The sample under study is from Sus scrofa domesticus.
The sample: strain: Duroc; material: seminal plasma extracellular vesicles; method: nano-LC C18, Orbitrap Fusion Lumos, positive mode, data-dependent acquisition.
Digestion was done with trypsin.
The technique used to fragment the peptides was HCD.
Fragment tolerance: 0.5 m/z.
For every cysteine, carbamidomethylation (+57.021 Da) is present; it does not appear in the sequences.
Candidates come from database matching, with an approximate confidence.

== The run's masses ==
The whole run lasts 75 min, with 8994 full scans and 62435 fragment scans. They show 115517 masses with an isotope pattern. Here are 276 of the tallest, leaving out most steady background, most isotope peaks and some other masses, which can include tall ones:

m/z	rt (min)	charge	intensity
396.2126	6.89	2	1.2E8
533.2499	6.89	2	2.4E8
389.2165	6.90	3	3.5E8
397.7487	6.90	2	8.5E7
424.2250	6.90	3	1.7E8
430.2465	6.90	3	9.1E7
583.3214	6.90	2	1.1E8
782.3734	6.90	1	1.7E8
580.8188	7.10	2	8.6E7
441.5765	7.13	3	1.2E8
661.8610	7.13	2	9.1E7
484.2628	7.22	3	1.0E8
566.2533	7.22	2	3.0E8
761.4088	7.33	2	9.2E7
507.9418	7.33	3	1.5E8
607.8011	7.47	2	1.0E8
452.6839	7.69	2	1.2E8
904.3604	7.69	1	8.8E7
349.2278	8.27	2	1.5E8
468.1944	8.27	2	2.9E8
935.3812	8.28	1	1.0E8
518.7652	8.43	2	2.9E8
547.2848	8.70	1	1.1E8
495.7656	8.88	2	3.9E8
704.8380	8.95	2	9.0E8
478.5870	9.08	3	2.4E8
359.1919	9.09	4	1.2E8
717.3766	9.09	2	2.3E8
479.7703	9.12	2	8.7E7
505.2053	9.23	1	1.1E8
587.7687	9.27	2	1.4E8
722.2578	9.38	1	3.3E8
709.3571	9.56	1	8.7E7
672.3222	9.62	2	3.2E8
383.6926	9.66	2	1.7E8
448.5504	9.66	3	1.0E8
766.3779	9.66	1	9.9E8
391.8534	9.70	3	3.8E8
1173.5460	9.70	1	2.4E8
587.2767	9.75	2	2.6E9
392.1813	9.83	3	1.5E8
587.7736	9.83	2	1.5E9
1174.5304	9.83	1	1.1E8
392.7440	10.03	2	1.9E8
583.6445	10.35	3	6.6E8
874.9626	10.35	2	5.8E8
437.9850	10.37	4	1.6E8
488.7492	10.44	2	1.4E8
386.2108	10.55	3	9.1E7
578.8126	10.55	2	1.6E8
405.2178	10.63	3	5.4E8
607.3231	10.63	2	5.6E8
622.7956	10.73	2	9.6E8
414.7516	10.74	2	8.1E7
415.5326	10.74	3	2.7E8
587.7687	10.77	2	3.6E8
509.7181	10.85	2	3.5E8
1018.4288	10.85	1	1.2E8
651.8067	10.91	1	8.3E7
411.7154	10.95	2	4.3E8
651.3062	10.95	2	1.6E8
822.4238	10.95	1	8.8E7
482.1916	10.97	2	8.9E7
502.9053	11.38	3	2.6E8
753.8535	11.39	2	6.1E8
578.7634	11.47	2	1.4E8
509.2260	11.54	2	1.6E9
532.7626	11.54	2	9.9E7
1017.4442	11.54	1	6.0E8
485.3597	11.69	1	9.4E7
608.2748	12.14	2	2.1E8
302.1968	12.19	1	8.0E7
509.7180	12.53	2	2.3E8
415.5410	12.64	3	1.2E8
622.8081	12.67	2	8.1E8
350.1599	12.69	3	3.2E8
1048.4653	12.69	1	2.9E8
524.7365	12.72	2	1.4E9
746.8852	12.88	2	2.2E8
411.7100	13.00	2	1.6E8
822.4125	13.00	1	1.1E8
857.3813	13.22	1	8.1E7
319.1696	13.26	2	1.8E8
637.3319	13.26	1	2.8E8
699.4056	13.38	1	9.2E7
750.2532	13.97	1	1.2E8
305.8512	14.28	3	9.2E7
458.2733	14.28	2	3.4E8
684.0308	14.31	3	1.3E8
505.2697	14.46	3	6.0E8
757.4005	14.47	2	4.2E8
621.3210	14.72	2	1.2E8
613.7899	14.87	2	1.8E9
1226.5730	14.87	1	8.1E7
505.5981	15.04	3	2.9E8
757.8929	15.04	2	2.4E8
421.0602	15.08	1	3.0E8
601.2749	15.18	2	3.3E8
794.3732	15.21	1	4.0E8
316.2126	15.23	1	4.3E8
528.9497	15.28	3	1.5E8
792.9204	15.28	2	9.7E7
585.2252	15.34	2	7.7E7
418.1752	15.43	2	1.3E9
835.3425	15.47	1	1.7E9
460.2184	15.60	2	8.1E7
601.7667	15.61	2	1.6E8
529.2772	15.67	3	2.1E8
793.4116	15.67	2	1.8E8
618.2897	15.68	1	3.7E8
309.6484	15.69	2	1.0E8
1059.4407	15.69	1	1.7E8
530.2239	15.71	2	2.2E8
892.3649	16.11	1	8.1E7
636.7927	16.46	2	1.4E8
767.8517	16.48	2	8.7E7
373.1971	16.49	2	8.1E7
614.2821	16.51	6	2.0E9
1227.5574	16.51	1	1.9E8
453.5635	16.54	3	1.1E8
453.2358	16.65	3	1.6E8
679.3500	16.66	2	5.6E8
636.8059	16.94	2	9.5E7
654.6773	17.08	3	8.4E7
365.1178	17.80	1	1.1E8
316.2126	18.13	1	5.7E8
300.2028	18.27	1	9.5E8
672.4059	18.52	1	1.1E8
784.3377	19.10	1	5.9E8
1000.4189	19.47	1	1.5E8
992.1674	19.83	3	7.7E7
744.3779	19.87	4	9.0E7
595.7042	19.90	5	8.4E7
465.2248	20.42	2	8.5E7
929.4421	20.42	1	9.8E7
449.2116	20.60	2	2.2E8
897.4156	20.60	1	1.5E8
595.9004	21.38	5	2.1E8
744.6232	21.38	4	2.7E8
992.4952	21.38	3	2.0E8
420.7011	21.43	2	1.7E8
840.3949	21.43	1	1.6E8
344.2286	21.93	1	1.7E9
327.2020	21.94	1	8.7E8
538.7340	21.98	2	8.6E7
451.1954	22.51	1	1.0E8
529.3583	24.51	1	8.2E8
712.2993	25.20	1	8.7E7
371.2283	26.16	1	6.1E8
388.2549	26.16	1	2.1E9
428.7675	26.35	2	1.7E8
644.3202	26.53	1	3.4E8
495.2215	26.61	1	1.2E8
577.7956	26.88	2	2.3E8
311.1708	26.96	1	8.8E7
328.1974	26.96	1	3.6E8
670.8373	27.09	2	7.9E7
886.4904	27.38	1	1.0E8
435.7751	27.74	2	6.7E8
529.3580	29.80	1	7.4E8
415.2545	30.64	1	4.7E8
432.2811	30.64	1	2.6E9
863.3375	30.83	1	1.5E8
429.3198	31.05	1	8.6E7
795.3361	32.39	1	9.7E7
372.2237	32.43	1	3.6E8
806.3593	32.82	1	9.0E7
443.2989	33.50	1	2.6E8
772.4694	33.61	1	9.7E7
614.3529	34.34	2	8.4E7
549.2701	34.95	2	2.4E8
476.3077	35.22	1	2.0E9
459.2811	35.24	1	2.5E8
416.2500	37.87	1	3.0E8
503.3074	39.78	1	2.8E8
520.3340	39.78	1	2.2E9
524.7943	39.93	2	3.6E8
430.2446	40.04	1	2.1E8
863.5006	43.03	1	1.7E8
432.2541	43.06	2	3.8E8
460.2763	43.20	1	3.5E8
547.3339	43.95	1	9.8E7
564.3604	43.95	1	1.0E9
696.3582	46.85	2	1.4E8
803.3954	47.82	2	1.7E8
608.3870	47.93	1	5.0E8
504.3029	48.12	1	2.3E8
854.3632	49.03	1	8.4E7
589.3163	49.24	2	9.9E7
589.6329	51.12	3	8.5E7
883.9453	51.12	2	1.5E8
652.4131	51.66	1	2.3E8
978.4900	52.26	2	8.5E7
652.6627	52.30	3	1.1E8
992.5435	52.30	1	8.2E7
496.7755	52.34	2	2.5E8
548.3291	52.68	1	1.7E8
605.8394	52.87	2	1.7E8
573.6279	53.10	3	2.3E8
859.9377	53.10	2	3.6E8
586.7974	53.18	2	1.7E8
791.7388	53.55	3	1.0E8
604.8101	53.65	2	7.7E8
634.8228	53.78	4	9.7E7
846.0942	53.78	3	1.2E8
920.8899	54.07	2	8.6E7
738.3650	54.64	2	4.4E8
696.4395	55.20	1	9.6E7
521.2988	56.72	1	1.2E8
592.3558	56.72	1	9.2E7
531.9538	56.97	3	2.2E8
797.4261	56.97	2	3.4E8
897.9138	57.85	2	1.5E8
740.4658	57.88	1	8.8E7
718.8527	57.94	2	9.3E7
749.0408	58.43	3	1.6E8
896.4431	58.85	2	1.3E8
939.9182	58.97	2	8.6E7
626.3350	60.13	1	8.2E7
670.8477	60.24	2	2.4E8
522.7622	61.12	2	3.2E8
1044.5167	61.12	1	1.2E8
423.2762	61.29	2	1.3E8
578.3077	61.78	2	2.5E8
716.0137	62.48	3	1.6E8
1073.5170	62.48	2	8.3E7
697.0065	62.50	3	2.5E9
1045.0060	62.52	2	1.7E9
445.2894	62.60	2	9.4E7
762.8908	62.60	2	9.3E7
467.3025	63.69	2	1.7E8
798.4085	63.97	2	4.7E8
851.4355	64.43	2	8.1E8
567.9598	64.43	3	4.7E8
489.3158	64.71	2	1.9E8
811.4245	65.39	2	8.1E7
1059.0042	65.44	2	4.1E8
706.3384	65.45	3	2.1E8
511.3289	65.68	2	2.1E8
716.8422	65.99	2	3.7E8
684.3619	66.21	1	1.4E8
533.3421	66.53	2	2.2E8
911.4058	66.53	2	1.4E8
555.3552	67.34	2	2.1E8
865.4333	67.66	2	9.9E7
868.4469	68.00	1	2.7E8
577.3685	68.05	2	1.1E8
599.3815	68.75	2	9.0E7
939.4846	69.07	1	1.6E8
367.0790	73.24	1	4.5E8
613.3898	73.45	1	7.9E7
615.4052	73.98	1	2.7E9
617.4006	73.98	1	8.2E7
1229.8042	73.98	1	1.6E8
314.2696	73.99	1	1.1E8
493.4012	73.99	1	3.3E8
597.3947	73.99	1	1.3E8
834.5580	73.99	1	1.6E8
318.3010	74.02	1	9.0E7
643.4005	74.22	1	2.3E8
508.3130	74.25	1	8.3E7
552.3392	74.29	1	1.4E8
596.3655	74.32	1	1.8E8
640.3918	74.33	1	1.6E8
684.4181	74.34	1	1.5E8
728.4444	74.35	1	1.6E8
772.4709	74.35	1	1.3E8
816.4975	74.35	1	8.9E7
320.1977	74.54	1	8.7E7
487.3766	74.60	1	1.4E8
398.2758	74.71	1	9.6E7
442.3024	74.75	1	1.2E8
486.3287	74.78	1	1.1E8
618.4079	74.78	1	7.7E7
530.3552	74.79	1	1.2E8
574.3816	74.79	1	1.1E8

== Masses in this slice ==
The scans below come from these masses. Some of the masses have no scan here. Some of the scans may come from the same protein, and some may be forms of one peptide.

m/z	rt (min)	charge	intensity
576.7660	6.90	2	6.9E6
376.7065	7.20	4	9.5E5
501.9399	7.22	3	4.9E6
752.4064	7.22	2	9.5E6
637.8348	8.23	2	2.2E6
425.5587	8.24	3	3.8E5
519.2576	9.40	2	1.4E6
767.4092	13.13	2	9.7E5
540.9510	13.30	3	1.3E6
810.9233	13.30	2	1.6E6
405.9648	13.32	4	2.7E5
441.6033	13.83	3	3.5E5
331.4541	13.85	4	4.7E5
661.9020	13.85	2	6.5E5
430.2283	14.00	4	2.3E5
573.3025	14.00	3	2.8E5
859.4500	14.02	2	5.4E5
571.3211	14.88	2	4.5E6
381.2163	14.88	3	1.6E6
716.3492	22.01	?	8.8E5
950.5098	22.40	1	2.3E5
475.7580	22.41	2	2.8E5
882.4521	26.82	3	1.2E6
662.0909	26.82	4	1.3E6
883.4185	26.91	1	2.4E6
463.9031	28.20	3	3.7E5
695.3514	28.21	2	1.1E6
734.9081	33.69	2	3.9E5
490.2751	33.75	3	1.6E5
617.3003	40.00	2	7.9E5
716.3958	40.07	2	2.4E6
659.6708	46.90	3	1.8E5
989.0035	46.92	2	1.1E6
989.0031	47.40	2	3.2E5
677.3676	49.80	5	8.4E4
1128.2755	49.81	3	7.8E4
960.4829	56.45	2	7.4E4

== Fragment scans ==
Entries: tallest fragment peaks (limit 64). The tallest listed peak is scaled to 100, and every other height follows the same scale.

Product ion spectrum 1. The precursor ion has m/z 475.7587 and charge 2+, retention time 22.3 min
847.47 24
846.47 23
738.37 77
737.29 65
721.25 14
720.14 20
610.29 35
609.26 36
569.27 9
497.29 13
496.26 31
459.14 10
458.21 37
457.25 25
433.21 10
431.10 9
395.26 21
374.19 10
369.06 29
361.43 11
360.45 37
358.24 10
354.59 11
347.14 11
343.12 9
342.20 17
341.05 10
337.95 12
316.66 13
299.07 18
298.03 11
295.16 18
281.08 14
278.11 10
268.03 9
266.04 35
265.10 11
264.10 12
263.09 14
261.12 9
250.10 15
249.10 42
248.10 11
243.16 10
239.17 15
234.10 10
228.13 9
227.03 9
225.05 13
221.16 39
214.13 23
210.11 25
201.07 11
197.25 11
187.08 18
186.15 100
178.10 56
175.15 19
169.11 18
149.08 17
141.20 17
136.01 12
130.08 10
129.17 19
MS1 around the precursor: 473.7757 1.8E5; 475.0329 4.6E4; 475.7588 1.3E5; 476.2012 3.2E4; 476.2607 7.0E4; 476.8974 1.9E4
Best match: NVQLTGYR (confidence 0.99)
Assignments:
imm Y 136.01
y1 175.15
a2 186.15
b2 214.13
y4 2+ 249.10
b3 342.20
y3 395.26
y4 496.26
y4 isotope 497.29
y5 609.26
y6 737.29

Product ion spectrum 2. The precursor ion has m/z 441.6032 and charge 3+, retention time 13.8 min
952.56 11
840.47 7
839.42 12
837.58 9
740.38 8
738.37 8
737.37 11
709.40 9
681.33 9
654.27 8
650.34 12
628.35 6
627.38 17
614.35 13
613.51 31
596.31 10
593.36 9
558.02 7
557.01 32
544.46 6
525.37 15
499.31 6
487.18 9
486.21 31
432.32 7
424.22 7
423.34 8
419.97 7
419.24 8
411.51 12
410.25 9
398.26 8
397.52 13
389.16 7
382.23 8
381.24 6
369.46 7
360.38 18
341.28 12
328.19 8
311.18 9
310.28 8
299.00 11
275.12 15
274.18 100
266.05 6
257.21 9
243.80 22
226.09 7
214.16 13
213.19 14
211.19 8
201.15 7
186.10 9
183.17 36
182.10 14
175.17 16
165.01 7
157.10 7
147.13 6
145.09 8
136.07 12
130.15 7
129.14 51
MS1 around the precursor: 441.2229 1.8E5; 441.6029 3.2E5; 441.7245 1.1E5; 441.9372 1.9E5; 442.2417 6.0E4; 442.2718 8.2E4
Best match: PIQRTIKPDVR (confidence 0.99)
Assignments:
y1-H2O 157.10
y1 175.17
a2 183.17
b2 211.19
y4 2+ 243.80
y2-NH3 257.21
y2 274.18
b5 2+ or y5-H2O 2+ 299.00
a3 311.18
y3 389.16
b7-H2O 2+ 410.25
b7 2+ 419.24
y4 486.21
y4 isotope 487.18
b9 2+ 525.37
y9 2+ 557.01
b5 596.31
y10 2+ 613.51
b6 709.40
b7 837.58

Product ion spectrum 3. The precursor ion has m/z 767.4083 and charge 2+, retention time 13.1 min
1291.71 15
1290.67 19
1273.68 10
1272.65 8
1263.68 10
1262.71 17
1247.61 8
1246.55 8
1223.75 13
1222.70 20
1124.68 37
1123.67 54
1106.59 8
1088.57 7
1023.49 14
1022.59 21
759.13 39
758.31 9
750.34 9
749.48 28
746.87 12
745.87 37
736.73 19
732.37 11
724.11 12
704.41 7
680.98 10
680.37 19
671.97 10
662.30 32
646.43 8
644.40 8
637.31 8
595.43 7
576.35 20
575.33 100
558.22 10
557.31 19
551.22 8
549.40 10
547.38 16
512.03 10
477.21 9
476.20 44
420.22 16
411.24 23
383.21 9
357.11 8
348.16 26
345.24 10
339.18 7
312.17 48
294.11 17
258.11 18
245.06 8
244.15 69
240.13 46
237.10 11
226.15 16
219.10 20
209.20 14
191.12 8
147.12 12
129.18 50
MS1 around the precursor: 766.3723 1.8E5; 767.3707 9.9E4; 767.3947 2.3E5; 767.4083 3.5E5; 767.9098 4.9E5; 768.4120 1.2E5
Best match: SSHVTGYRVTTTPK (confidence 0.99)
Assignments:
y1-H2O 129.18
y1 or a2 147.12
y2-H2O 226.15
y2 244.15
b3-H2O 294.11
b3 312.17
y3 345.24
a4 383.21
b4 411.24
y9 2+ 512.03
y5 547.38
b6-H2O 551.22
b11 2+ 595.43
y6 646.43
y12 2+ 680.37
a7 704.41
y13 2+ 724.11
b7 732.37
p-H2O 2+ 758.31
y9 1022.59
y9 isotope 1023.49
b10 1088.57
y10-NH3 1106.59
y10 1123.67
y10 isotope 1124.68
y11 1222.70
y11 isotope 1223.75
a12 1262.71
b12-H2O 1272.65
b12-NH3 1273.68
b12 1290.67
b12 isotope 1291.71

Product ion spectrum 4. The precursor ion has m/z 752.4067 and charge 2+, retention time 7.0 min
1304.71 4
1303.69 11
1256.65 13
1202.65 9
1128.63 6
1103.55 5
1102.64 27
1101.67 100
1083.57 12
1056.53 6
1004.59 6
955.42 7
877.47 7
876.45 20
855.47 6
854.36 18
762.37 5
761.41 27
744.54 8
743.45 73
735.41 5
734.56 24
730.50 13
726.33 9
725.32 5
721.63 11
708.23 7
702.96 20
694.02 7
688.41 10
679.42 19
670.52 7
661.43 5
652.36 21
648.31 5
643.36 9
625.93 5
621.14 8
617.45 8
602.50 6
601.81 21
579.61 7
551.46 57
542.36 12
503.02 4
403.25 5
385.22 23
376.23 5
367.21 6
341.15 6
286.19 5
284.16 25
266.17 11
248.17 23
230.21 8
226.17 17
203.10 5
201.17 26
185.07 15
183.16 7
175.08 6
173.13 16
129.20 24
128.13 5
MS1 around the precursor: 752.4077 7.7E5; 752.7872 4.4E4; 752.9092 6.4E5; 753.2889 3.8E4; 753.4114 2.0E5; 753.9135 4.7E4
Best match: VTTTPKN(deam)GSGPSKTK (confidence 0.98)
Assignments:
y1-H2O 129.20
a2 173.13
b2-H2O 183.16
b2 201.17
y2-H2O 230.21
y2 248.17
b3-H2O 284.16
y3 376.23
b4-H2O 385.22
b4 403.25
y10 2+ 503.02
y5-H2O or y11-H2O 2+ 542.36
y11 2+ 551.46
y12 2+ 601.81
y6 617.45
y13-H2O 2+ 643.36
y13 2+ 652.36
b14 2+ 679.42
y14 2+ 702.96
b7-H2O 725.32
b7-NH3 726.33
p-H2O 2+ 743.45
y8 761.41
y8 isotope 762.37
y9 876.45
y9 isotope 877.47
y10 1004.59
y11-H2O 1083.57
y11 1101.67
y11 isotope 1102.64
b12 1128.63
y12 1202.65
b13 1256.65
y13 1303.69
y13 isotope 1304.71

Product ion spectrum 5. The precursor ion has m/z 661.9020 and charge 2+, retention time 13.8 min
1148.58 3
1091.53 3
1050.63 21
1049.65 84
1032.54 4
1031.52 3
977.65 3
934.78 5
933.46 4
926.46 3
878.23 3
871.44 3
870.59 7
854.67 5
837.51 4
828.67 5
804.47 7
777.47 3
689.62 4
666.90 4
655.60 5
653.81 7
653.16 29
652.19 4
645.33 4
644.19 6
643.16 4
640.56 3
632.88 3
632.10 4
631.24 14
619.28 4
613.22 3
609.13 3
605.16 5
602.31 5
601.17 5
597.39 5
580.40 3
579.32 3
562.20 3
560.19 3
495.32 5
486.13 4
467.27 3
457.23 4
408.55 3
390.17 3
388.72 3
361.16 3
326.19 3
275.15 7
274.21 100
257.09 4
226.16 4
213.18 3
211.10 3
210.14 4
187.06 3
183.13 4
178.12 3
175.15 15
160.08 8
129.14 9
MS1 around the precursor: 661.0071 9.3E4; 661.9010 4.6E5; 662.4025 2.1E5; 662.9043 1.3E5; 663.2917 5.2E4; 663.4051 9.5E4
Same neutral mass as scan 2, at another charge and at about the same time. Shared peaks include scan 2's b7, y1 and y2.
Best match: PIQRTIKPDVR (confidence 0.99)
Assignments:
y1 175.15
a2 183.13
y2 274.21
a4 467.27
b4 495.32
b5-NH3 579.32
y5-NH3 597.39
p-H2O 2+ 653.16
y7 828.67
b7 837.51
b9-NH3 1032.54
b9 1049.65
b9 isotope 1050.63

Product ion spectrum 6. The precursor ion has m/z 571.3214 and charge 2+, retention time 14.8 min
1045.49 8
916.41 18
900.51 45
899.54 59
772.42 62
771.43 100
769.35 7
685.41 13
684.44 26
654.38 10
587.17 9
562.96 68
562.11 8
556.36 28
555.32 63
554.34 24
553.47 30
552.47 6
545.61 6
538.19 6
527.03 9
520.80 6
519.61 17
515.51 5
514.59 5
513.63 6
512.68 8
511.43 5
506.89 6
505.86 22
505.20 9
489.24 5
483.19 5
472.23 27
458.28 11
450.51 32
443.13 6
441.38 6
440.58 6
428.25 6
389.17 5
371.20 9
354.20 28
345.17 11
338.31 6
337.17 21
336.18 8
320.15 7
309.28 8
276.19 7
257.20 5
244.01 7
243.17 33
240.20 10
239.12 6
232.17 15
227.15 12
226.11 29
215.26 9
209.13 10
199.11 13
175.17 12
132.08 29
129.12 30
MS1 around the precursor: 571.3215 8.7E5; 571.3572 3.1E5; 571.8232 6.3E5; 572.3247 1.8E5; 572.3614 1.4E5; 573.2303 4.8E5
Best match: NQKSEPLIGR (confidence 0.99)
Assignments:
y1 175.17
a2 or y2-NH3 215.26
b2-NH3 226.11
y2 232.17
b2 243.17
y3 345.17
b3-NH3 354.20
b3 371.20
y8 2+ 450.51
b4 or y4 458.28
y5 555.32
y5 isotope 556.36
b5 587.17
y6 684.44
y6 isotope 685.41
a7 769.35
y7 771.43
y7 isotope 772.42
y8 899.54

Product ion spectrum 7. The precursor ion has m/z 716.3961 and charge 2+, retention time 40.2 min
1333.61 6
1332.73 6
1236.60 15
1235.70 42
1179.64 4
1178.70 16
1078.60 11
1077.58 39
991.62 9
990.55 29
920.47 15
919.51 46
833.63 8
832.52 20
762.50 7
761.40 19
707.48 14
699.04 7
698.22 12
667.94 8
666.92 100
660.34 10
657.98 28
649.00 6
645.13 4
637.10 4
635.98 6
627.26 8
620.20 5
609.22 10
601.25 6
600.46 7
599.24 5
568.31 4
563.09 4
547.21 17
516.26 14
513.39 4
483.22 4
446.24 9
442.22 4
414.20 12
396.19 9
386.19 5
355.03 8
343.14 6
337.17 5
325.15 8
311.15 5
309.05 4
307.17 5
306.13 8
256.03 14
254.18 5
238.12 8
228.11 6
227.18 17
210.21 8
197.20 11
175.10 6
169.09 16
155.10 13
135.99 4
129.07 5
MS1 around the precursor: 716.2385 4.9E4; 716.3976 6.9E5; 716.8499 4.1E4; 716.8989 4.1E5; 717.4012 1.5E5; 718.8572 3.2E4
Best match: VPGTSASATLTGLTR (confidence 0.99)
Assignments:
a2 169.09
y1 175.10
b2 197.20
b3 254.18
b4-H2O 337.17
a5 414.20
b5 442.22
y4 446.24
b6 513.39
y5 547.21
y14-H2O 2+ 657.98
y6 660.34
y14 2+ 666.92
p-H2O 2+ 707.48
y7 761.40
y7 isotope 762.50
y8 832.52
y8 isotope 833.63
y9 919.51
y9 isotope 920.47
y10 990.55
y10 isotope 991.62
y11 1077.58
y11 isotope 1078.60
y12 1178.70
y12 isotope 1179.64
y13 1235.70
y13 isotope 1236.60
y14 1332.73
y14 isotope 1333.61

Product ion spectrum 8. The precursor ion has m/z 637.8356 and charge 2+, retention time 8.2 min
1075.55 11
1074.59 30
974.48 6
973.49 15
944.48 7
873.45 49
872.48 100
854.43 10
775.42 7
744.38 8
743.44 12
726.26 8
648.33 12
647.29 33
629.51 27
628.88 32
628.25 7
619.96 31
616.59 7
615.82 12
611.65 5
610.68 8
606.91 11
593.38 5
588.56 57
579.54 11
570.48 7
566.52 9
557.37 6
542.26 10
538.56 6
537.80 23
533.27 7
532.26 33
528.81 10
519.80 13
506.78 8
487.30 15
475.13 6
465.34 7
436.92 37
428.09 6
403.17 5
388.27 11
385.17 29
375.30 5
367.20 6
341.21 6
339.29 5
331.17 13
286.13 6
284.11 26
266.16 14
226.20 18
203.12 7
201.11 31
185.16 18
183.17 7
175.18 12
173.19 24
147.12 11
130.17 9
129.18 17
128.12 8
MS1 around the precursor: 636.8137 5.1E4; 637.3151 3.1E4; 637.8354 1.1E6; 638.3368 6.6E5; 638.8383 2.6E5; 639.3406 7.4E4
Against scan 4, this peptide measures about 229.14 Da lighter. The peaks in common include scan 4's b2 and b4. Shifted by that mass: scan 4's y3 to 147.12 (y1 here), y6 to 388.27 (y4 here), y8 to 532.26 (y6 here), y9 to 647.29 (y7 here), y10 to 775.42 (y8 here).
Best match: VTTTPKN(deam)GSGPSK (confidence 0.99)
Assignments:
y1-H2O 129.18
y1 147.12
a2 173.19
b2-H2O 183.17
b2 201.11
b3-H2O 284.11
y3 331.17
a4 375.30
b4-H2O 385.17
y4 388.27
b4 403.17
y9 2+ 436.92
y5 475.13
y10 2+ 487.30
y11-H2O 2+ 528.81
y6 532.26
y6 isotope 533.27
y11 2+ 537.80
y12 2+ 588.56
b6 628.25
p-H2O 2+ 628.88
y7 647.29
y7 isotope 648.33
b7 743.44
y8 775.42
y9-H2O 854.43
y9 872.48
y9 isotope 873.45
b10 944.48
y10 973.49
y10 isotope 974.48
y11 1074.59
y11 isotope 1075.55

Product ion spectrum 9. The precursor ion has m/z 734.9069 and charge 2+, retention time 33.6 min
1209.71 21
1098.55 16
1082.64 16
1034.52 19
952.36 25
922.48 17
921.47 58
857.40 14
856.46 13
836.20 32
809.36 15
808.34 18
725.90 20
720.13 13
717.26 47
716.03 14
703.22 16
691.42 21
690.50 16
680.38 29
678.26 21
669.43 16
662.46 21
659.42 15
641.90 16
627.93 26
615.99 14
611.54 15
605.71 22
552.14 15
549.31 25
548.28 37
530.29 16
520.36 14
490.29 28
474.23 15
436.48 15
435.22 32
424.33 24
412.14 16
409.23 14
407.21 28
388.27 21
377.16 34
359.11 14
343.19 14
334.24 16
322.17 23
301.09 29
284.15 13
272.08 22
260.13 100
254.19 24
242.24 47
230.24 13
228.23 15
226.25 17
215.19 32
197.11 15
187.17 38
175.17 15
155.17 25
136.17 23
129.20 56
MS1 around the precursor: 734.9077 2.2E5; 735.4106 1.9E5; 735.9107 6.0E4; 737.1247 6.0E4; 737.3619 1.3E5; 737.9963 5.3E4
Best match: ITGYIIKYEKPGS (confidence 0.99)
Assignments:
imm Y 136.17
a2 187.17
b2-H2O 197.11
b2 215.19
b3-H2O 254.19
y3 260.13
b3 272.08
y4 388.27
a4 407.21
b4 435.22
a5 520.36
b5-H2O 530.29
b5 548.28
y11 2+ 627.93
y6 680.38
p-H2O 2+ 725.90
y7 808.34
y8 921.47
y8 isotope 922.48
y9 1034.52
b10 1209.71

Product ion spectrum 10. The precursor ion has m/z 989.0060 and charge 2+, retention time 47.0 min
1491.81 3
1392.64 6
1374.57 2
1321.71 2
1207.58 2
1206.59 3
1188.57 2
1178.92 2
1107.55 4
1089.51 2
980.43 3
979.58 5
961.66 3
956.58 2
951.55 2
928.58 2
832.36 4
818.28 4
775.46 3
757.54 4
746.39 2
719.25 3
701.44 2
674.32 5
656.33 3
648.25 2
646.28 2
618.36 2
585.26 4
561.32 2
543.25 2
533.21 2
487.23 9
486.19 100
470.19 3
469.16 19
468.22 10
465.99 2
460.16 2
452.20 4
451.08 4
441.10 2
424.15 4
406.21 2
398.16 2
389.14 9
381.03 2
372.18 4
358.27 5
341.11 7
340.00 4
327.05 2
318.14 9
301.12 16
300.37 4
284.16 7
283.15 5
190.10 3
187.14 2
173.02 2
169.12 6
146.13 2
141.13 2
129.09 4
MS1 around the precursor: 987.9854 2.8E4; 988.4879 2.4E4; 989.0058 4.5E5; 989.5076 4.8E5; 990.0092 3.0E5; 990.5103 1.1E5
Best match: TKTETITGFQVDAVPANGQ (confidence 0.99)
Assignments:
y1-H2O 129.09
y3-NH3 301.12
y3 318.14
y4-NH3 372.18
y4 389.14
b4 460.16
y5-H2O 468.22
y5-NH3 469.16
y5-NH3 isotope 470.19
y5 486.19
y5 isotope 487.23
b5-H2O 543.25
b5 561.32
y6 585.26
a6 646.28
b6 674.32
b7 775.46
b8 832.36
b9 979.58
b10-H2O 1089.51
b10 1107.55
b11-H2O 1188.57
b11 1206.59
b11 isotope 1207.58
b12 1321.71
b13 1392.64
b14 1491.81

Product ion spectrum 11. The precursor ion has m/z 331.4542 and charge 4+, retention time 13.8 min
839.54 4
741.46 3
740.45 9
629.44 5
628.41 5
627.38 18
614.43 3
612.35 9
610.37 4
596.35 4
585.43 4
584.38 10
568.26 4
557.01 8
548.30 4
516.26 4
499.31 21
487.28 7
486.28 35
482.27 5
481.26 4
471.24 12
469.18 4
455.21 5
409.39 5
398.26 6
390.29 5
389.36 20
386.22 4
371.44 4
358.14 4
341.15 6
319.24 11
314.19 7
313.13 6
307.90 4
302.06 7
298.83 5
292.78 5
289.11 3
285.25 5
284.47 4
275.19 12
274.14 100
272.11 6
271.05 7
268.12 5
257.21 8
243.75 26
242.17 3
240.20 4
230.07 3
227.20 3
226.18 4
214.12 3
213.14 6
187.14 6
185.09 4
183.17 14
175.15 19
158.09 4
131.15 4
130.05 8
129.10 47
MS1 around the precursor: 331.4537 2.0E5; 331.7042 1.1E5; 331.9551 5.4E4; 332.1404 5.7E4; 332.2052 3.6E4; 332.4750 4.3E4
Same neutral mass as scan 2, at another charge and at about the same time. Shared peaks include scan 2's y1, y2, y3, y4, y4 2+ and y9 2+.
Best match: PIQRTIKPDVR (confidence 0.99)
Assignments:
y1 175.15
a2 183.17
y4 2+ 243.75
y2 274.14
y5 2+ 307.90
y3 389.36
y3 isotope 390.29
y4 486.28
y4 isotope 487.28
y9 2+ 557.01
y5 614.43

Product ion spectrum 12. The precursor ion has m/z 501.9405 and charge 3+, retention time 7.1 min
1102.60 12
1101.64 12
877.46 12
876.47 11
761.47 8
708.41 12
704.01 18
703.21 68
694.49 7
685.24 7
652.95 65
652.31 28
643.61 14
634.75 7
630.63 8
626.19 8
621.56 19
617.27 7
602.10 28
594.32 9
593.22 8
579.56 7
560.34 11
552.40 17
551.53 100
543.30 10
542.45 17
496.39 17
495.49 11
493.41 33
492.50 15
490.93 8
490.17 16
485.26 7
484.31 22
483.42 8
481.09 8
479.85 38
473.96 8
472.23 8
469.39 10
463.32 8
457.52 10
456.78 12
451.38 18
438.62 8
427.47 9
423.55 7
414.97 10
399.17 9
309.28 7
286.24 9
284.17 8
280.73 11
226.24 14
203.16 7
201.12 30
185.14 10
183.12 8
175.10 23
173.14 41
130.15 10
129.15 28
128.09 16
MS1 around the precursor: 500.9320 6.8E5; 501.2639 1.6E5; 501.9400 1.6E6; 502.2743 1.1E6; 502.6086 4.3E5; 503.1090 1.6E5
Same neutral mass as scan 4, in a different charge state and at about the same time. Shared peaks include scan 4's y6, y8, y9, y11, y11 2+, y12 2+, y13 2+ and y14 2+.
Best match: VTTTPKN(deam)GSGPSKTK (confidence 0.98)
Assignments:
y1-H2O 129.15
a2 173.14
b2-H2O 183.12
b2 201.12
y5 2+ 280.73
b3-H2O 284.17
y6 2+ 309.28
y9 2+ 438.62
y4 463.32
a5 472.23
y11-H2O 2+ or y5-H2O 542.45
y11 2+ 551.53
y5 560.34
y12 2+ 602.10
y6 617.27
y13 2+ 652.31
y14 2+ 703.21
y8 761.47
y9 876.47
y11 1101.64

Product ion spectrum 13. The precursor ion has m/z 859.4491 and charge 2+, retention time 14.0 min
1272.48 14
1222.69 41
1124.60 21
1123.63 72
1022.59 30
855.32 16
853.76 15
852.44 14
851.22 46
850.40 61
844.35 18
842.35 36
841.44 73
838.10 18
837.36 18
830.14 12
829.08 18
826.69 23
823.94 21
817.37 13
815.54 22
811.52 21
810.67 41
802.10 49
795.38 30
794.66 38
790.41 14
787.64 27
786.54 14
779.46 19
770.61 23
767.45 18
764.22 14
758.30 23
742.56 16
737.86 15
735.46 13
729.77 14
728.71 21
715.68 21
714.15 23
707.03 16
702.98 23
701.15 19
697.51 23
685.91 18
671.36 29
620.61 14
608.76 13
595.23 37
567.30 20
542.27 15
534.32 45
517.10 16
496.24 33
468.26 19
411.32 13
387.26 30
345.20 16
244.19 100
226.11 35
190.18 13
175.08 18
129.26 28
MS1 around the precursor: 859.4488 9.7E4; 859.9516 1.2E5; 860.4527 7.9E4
Compared with scan 3, this peptide measures about 184.08 Da heavier. The peaks in common include scan 3's y3, y9, y10 and y11. Moved by the same mass: that scan's b3 to 496.24 (b5 here), b4 to 595.23 (b6 here).
Best match: PSSSHVTGYRVTTTPK (confidence 0.99)
Assignments:
y2-H2O 226.11
y2 or a3 244.19
y3 345.20
a5 468.26
b5 496.24
a6 567.30
b6 595.23
b8-H2O 735.46
b14 2+ 737.86
y14 2+ 767.45
b15 2+ 786.54
y15-H2O 2+ 802.10
p-H2O 2+ 850.40
y9 1022.59
y10 1123.63
y10 isotope 1124.60
y11 1222.69

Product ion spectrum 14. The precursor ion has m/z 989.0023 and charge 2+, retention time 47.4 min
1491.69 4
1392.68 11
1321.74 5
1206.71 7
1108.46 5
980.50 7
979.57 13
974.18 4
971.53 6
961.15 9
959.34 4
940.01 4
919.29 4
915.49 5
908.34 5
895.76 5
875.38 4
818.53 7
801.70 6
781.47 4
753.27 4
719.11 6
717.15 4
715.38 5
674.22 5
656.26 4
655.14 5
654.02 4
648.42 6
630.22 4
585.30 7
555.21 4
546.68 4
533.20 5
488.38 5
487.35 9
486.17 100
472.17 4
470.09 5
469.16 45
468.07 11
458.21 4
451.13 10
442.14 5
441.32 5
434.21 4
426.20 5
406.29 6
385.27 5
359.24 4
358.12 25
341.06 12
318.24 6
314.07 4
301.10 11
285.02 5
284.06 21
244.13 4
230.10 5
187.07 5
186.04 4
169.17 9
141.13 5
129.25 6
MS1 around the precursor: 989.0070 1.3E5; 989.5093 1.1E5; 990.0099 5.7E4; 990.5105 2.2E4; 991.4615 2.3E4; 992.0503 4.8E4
The same precursor as scan 10 and at about the same time. Shared peaks include scan 10's b9, b11, b12, b13, b14, y3, y5 and y6.
Best match: TKTETITGFQVDAVPANGQ (confidence 0.99)
Assignments:
y2-H2O 186.04
y2-NH3 187.07
b2 230.10
y3-NH3 301.10
y3 318.24
y5-NH3 469.16
y5-NH3 isotope 470.09
y5 486.17
y5 isotope 487.35
y6 585.30
b9 979.57
b11 1206.71
b12 1321.74
b13 1392.68
b14 1491.69

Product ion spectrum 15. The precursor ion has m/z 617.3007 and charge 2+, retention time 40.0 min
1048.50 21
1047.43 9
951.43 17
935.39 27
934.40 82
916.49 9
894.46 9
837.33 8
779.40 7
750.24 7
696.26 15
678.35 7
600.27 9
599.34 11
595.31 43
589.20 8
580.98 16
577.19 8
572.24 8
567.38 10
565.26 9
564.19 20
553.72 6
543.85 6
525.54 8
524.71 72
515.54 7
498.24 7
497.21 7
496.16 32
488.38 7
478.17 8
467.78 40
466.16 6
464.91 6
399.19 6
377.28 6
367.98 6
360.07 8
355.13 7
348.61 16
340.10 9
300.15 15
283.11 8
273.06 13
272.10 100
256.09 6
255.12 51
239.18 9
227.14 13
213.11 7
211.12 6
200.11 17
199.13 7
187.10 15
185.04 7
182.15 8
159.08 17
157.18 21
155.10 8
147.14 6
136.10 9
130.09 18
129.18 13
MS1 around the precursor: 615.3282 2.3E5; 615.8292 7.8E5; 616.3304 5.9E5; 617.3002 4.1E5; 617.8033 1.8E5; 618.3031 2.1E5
Best match: WLPSSSHVTGY (confidence 0.99)
Assignments:
imm Y 136.10
y1 182.15
y2 239.18
a2 272.10
b2 300.15
y3 340.10
y9 2+ 467.78
y10 2+ 524.71
y7 750.24
y8 837.33
b8 894.46
y9-H2O 916.49
y9 934.40
y9 isotope 935.39
y10 1047.43

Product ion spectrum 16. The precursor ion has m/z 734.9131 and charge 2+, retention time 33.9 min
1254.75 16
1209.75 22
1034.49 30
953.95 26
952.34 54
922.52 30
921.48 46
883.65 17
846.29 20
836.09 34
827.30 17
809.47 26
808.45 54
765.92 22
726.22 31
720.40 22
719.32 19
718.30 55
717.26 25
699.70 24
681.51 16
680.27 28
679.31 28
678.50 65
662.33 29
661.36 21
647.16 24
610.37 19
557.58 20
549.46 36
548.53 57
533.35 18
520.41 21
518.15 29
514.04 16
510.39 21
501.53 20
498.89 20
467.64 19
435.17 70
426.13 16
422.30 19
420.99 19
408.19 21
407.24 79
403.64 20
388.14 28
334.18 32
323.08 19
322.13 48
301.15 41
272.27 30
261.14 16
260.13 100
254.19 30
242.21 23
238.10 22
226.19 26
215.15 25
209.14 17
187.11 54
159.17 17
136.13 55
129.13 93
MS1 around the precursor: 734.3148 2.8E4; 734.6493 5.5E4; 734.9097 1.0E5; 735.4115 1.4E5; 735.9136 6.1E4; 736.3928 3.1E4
Same precursor as scan 9 and at about the same time. Recurring here: that scan's b4, b5, b10, y3, y4, y7, y8 and y9.
Best match: ITGYIIKYEKPGS (confidence 0.90)
Assignments:
imm Y 136.13
a2 187.11
b2 215.15
b3-H2O 254.19
y3 260.13
b3 272.27
y4 388.14
a4 407.24
b4 435.17
a5 520.41
b5 548.53
b6 661.36
y6-H2O 662.33
y12 2+ 678.50
p-H2O 2+ 726.22
y7 808.45
y7 isotope 809.47
y8 921.48
y8 isotope 922.52
b8 952.34
y9 1034.49
b10 1209.75
y11 1254.75

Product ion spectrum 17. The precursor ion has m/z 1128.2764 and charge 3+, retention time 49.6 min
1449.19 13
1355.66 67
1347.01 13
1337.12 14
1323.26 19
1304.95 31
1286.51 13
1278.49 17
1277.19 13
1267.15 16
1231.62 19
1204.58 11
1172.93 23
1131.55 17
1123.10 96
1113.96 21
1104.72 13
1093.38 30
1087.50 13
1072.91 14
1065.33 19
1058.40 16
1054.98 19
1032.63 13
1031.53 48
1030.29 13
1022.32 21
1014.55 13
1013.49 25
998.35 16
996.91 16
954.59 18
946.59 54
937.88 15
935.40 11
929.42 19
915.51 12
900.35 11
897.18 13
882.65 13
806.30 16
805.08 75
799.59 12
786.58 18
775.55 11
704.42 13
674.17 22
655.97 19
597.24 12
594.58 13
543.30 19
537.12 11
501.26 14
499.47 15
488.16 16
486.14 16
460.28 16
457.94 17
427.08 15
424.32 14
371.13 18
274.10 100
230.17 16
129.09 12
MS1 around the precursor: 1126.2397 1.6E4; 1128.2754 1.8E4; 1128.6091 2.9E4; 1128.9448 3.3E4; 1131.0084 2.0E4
Compared with scan 10, the neutral mass is about 1405.81 Da heavier. Shared peaks include scan 10's b4, b6 and b7.
Best match: TKTETITGFQVDAVPAN(deam)GQTPIQRTIKPDVR (confidence 0.85); alternatively something else (confidence 0.15)
Assignments:
b2 230.17
y2 274.10
y3-H2O 371.13
b4 460.28
y4 486.14
b5-H2O 543.30
y5-NH3 597.24
b6 674.17
b7 775.55
y14 2+ 805.08
y17 2+ 946.59
b24 2+ 1278.49
y24 2+ 1304.95
y25 2+ 1355.66
b27 2+ 1449.19

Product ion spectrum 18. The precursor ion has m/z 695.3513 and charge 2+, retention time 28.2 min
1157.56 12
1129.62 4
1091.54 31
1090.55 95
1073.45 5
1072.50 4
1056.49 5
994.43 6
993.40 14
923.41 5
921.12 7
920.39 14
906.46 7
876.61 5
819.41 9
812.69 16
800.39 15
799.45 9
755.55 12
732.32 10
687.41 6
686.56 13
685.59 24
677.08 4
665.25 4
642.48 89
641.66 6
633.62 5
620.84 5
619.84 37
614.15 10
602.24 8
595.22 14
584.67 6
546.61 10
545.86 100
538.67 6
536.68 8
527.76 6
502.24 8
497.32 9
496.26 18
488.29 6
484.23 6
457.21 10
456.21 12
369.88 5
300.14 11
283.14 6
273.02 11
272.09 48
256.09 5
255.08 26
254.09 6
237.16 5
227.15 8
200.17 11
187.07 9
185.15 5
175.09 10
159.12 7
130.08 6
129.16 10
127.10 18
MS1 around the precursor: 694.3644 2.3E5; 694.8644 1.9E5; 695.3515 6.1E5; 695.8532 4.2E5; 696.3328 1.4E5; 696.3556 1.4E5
Relative to scan 15, the neutral mass is about 156.10 Da heavier. Shared peaks include that scan's b2. Moved by the same mass, divided by the ion's charge: scan 15's y3 to 496.26 (y4 here), y7 to 906.46 (y8 here), y8 to 993.40 (y9 here), y9 to 1090.55 (y10 here), y9 2+ to 545.86 (y10 2+ here).
Best match: WLPSSSHVTGYR (confidence 0.99)
Assignments:
y1 175.09
a2 272.09
b2-NH3 283.14
b2 300.14
a4 456.21
b4 484.23
y9-H2O 2+ 488.29
y4 496.26
y10 2+ 545.86
y5 595.22
y11 2+ 602.24
y6 732.32
y7 819.41
y8 906.46
y9 993.40
y9 isotope 994.43
y10-H2O 1072.50
y10-NH3 1073.45
y10 1090.55
y10 isotope 1091.54

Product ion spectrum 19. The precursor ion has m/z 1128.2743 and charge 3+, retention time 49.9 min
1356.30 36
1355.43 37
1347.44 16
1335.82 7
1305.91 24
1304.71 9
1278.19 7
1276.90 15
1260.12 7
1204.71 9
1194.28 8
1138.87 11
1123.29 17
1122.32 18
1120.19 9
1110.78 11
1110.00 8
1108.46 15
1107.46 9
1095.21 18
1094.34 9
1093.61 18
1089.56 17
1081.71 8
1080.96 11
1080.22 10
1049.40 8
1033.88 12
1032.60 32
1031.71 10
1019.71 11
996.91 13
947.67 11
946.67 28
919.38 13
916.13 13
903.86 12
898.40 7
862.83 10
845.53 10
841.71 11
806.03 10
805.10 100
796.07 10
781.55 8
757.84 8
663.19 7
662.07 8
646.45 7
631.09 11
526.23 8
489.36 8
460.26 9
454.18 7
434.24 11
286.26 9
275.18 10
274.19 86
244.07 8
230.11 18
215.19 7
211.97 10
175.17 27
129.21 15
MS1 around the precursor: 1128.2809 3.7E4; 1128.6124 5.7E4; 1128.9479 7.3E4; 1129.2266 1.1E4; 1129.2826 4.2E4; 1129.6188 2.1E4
The same precursor as scan 17 and at about the same time. The peaks in common include that scan's b2, b4, b24 2+, y2, y14 2+, y17 2+ and y25 2+.
Best match: TKTETITGFQVDAVPAN(deam)GQTPIQRTIKPDVR (confidence 0.95)
Assignments:
y1 175.17
b2 230.11
y2 274.19
b4 460.26
a6 646.45
y11 2+ 662.07
y14 2+ 805.10
y15 2+ 862.83
y17 2+ 946.67
y19 2+ 1031.71
b10-H2O or y20 2+ 1089.56
b10 1107.46
p-H2O 3+ 1122.32
y21 2+ 1138.87
b24 2+ 1278.19
y25 2+ 1355.43

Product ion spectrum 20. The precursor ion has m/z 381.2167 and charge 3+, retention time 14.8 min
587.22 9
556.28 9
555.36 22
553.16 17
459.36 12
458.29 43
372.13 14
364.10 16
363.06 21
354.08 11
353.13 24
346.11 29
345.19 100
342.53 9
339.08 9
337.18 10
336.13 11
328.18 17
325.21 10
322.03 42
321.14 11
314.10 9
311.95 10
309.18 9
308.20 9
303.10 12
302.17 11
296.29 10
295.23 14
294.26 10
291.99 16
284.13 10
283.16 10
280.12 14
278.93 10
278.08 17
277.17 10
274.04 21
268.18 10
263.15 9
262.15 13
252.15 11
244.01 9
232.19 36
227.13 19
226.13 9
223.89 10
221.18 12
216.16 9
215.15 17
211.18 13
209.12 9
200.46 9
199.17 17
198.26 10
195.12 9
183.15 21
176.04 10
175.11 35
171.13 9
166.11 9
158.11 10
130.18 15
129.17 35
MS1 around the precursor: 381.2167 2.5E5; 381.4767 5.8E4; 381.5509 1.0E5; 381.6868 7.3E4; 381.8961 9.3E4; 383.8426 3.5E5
Same neutral mass as scan 6, in a different charge state and at about the same time. The peaks in common include scan 6's b5, y1, y2, y3 and y5.
Best match: NQKSEPLIGR (confidence 0.99)
Assignments:
y1-NH3 158.11
y1 175.11
a2 or y2-NH3 215.15
y2 232.19
b5 2+ 294.26
y3-NH3 328.18
y3 345.19
y4 458.29
y4 isotope 459.36
y5 555.36
y5 isotope 556.28
b5 587.22

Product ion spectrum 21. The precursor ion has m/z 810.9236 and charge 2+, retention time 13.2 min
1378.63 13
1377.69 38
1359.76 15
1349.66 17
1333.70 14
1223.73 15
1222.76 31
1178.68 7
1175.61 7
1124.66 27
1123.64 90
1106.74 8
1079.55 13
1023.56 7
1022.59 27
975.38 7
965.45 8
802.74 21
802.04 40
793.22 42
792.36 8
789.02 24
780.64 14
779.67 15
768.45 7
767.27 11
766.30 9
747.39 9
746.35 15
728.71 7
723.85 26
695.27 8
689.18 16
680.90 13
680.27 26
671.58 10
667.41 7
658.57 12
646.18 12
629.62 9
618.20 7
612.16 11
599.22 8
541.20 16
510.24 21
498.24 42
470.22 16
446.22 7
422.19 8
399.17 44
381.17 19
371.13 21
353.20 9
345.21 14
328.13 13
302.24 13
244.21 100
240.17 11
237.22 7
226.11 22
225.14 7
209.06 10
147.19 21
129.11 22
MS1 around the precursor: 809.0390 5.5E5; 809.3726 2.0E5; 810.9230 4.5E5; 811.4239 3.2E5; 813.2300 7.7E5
Against scan 3, this peptide measures about 87.03 Da heavier. The peaks in common include scan 3's y2, y3, y9, y10, y11 and y13 2+. Shifted by that mass: that scan's b3 to 399.17 (b4 here), b4 to 498.24 (b5 here), b10 to 1175.61 (b11 here), b12 to 1377.69 (b13 here).
Best match: SSSHVTGYRVTTTPK (confidence 0.99)
Assignments:
y1-H2O 129.11
y1 or a2 147.19
y2-H2O 226.11
y2 244.21
y3-NH3 328.13
y3 345.21
a4 371.13
b4-H2O 381.17
b4 399.17
y4 446.22
a5 470.22
b5 498.24
b6 599.22
y11 2+ 612.16
y12-H2O 2+ 671.58
y13 2+ 723.85
p-H2O 2+ 802.04
y8 965.45
b9 975.38
y9 1022.59
y9 isotope 1023.56
y10-NH3 1106.74
y10 1123.64
y10 isotope 1124.66
b11 1175.61
y11 1222.76
y11 isotope 1223.73
a13 1349.66
y12 1359.76
b13 1377.69
b13 isotope 1378.63

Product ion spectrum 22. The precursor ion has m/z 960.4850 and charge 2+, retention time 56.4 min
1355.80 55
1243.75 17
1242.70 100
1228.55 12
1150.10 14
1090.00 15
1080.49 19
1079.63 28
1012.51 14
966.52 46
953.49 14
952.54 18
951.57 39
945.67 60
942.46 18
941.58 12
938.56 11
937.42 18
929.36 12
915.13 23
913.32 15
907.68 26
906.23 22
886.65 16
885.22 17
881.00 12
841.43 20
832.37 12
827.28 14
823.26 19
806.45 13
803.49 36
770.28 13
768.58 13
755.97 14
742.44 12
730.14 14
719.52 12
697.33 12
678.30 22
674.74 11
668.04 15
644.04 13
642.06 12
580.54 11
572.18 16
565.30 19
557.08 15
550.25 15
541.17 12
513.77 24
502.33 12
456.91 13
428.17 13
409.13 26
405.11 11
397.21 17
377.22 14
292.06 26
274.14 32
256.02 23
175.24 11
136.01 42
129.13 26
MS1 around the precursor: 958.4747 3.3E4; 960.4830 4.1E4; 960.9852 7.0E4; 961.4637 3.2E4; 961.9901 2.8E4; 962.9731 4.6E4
Best match: GTDYKIYLYTLNDNAR (confidence 0.99)
Assignments:
imm Y 136.01
y1 175.24
b3 274.14
a4 409.13
b5 565.30
b6 678.30
y12 2+ 742.44
y7 803.49
b7 841.43
b8-NH3 937.42
b8-NH3 isotope 938.56
p-H2O 2+ 951.57
y8 966.52
y9 1079.63
y9 isotope 1080.49
y10 1242.70
y10 isotope 1243.75
y11 1355.80

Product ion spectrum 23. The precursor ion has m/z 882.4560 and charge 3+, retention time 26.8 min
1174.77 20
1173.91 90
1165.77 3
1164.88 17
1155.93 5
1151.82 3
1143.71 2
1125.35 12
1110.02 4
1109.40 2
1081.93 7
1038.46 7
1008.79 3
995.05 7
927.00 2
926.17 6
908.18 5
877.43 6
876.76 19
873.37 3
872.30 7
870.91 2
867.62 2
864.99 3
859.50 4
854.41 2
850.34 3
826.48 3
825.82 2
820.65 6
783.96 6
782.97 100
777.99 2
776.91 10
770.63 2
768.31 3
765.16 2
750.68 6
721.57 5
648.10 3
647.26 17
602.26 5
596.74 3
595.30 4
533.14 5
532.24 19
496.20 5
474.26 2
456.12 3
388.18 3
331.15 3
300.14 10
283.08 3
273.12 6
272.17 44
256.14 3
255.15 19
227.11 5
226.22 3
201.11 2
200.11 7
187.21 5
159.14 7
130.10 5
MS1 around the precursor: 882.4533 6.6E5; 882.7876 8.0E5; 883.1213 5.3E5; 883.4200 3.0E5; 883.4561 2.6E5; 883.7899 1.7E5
Against scan 8, this peptide measures about 1370.69 Da heavier. Shared peaks include scan 8's y3, y4, y6 and y7.
Best match: WLPSSSHVTGYRVTTTPKN(deam)GSGPSK (confidence 0.95)
Assignments:
y1-NH3 130.10
a2 272.17
b2 300.14
y3 331.15
y4 388.18
y6 532.24
y6 isotope 533.14
y7 647.26
y7 isotope 648.10
y23 3+ 782.97
y16 2+ 825.82
y9-H2O 854.41
y18 2+ 926.17
y22 2+ 1125.35
y23-H2O 2+ or y23-NH3 2+ 1164.88
y23 2+ 1173.91

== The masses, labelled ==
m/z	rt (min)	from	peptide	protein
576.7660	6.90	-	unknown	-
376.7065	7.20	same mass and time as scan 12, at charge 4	VTTTPKN(deam)GSGPSKTK	FN1
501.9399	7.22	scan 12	VTTTPKN(deam)GSGPSKTK	FN1
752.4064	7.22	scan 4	VTTTPKN(deam)GSGPSKTK	FN1
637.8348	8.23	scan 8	VTTTPKN(deam)GSGPSK	FN1
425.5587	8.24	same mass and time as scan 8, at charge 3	VTTTPKN(deam)GSGPSK	FN1
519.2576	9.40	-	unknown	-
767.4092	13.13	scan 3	SSHVTGYRVTTTPK	FN1
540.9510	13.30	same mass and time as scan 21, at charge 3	SSSHVTGYRVTTTPK	FN1
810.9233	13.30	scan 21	SSSHVTGYRVTTTPK	FN1
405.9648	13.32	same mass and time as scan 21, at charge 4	SSSHVTGYRVTTTPK	FN1
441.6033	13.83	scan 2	PIQRTIKPDVR	FN1
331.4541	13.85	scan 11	PIQRTIKPDVR	FN1
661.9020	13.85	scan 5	PIQRTIKPDVR	FN1
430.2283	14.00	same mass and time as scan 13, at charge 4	PSSSHVTGYRVTTTPK	FN1
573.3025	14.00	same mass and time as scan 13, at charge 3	PSSSHVTGYRVTTTPK	FN1
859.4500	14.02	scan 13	PSSSHVTGYRVTTTPK	FN1
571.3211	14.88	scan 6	NQKSEPLIGR	FN1
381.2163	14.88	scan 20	NQKSEPLIGR	FN1
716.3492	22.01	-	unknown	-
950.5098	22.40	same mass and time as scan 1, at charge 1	NVQLTGYR	FN1
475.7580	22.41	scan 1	NVQLTGYR	FN1
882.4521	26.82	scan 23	WLPSSSHVTGYRVTTTPKN(deam)GSGPSK	FN1
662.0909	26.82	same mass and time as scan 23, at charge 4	WLPSSSHVTGYRVTTTPKN(deam)GSGPSK	FN1
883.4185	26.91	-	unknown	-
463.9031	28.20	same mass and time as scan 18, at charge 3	WLPSSSHVTGYR	FN1
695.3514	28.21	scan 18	WLPSSSHVTGYR	FN1
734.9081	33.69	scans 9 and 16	ITGYIIKYEKPGS	FN1
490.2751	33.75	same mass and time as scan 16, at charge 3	ITGYIIKYEKPGS	FN1
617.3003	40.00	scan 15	WLPSSSHVTGY	FN1
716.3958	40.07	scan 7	VPGTSASATLTGLTR	FN1
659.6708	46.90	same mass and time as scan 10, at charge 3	TKTETITGFQVDAVPANGQ	FN1
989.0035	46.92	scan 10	TKTETITGFQVDAVPANGQ	FN1
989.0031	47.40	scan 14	TKTETITGFQVDAVPANGQ	FN1
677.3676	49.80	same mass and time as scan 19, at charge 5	TKTETITGFQVDAVPAN(deam)GQTPIQRTIKPDVR	FN1
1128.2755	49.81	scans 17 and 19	TKTETITGFQVDAVPAN(deam)GQTPIQRTIKPDVR	FN1
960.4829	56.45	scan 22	GTDYKIYLYTLNDNAR	FN1

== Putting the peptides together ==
- Scans 1, 2, 3, 4, 5, 6, 7, 8, 9, 10, 11, 12, 13, 14, 15, 16, 17, 18, 19, 20, 21, 22 and 23: 16 peptides of Fibronectin (FN1, A0A8D1VDG8). These scans cover residues 1654-1680, 1838-1845, 1928-1958, 1968-1983, 2022-2034, 2071-2080 and 2242-2256 of its 2478 residues.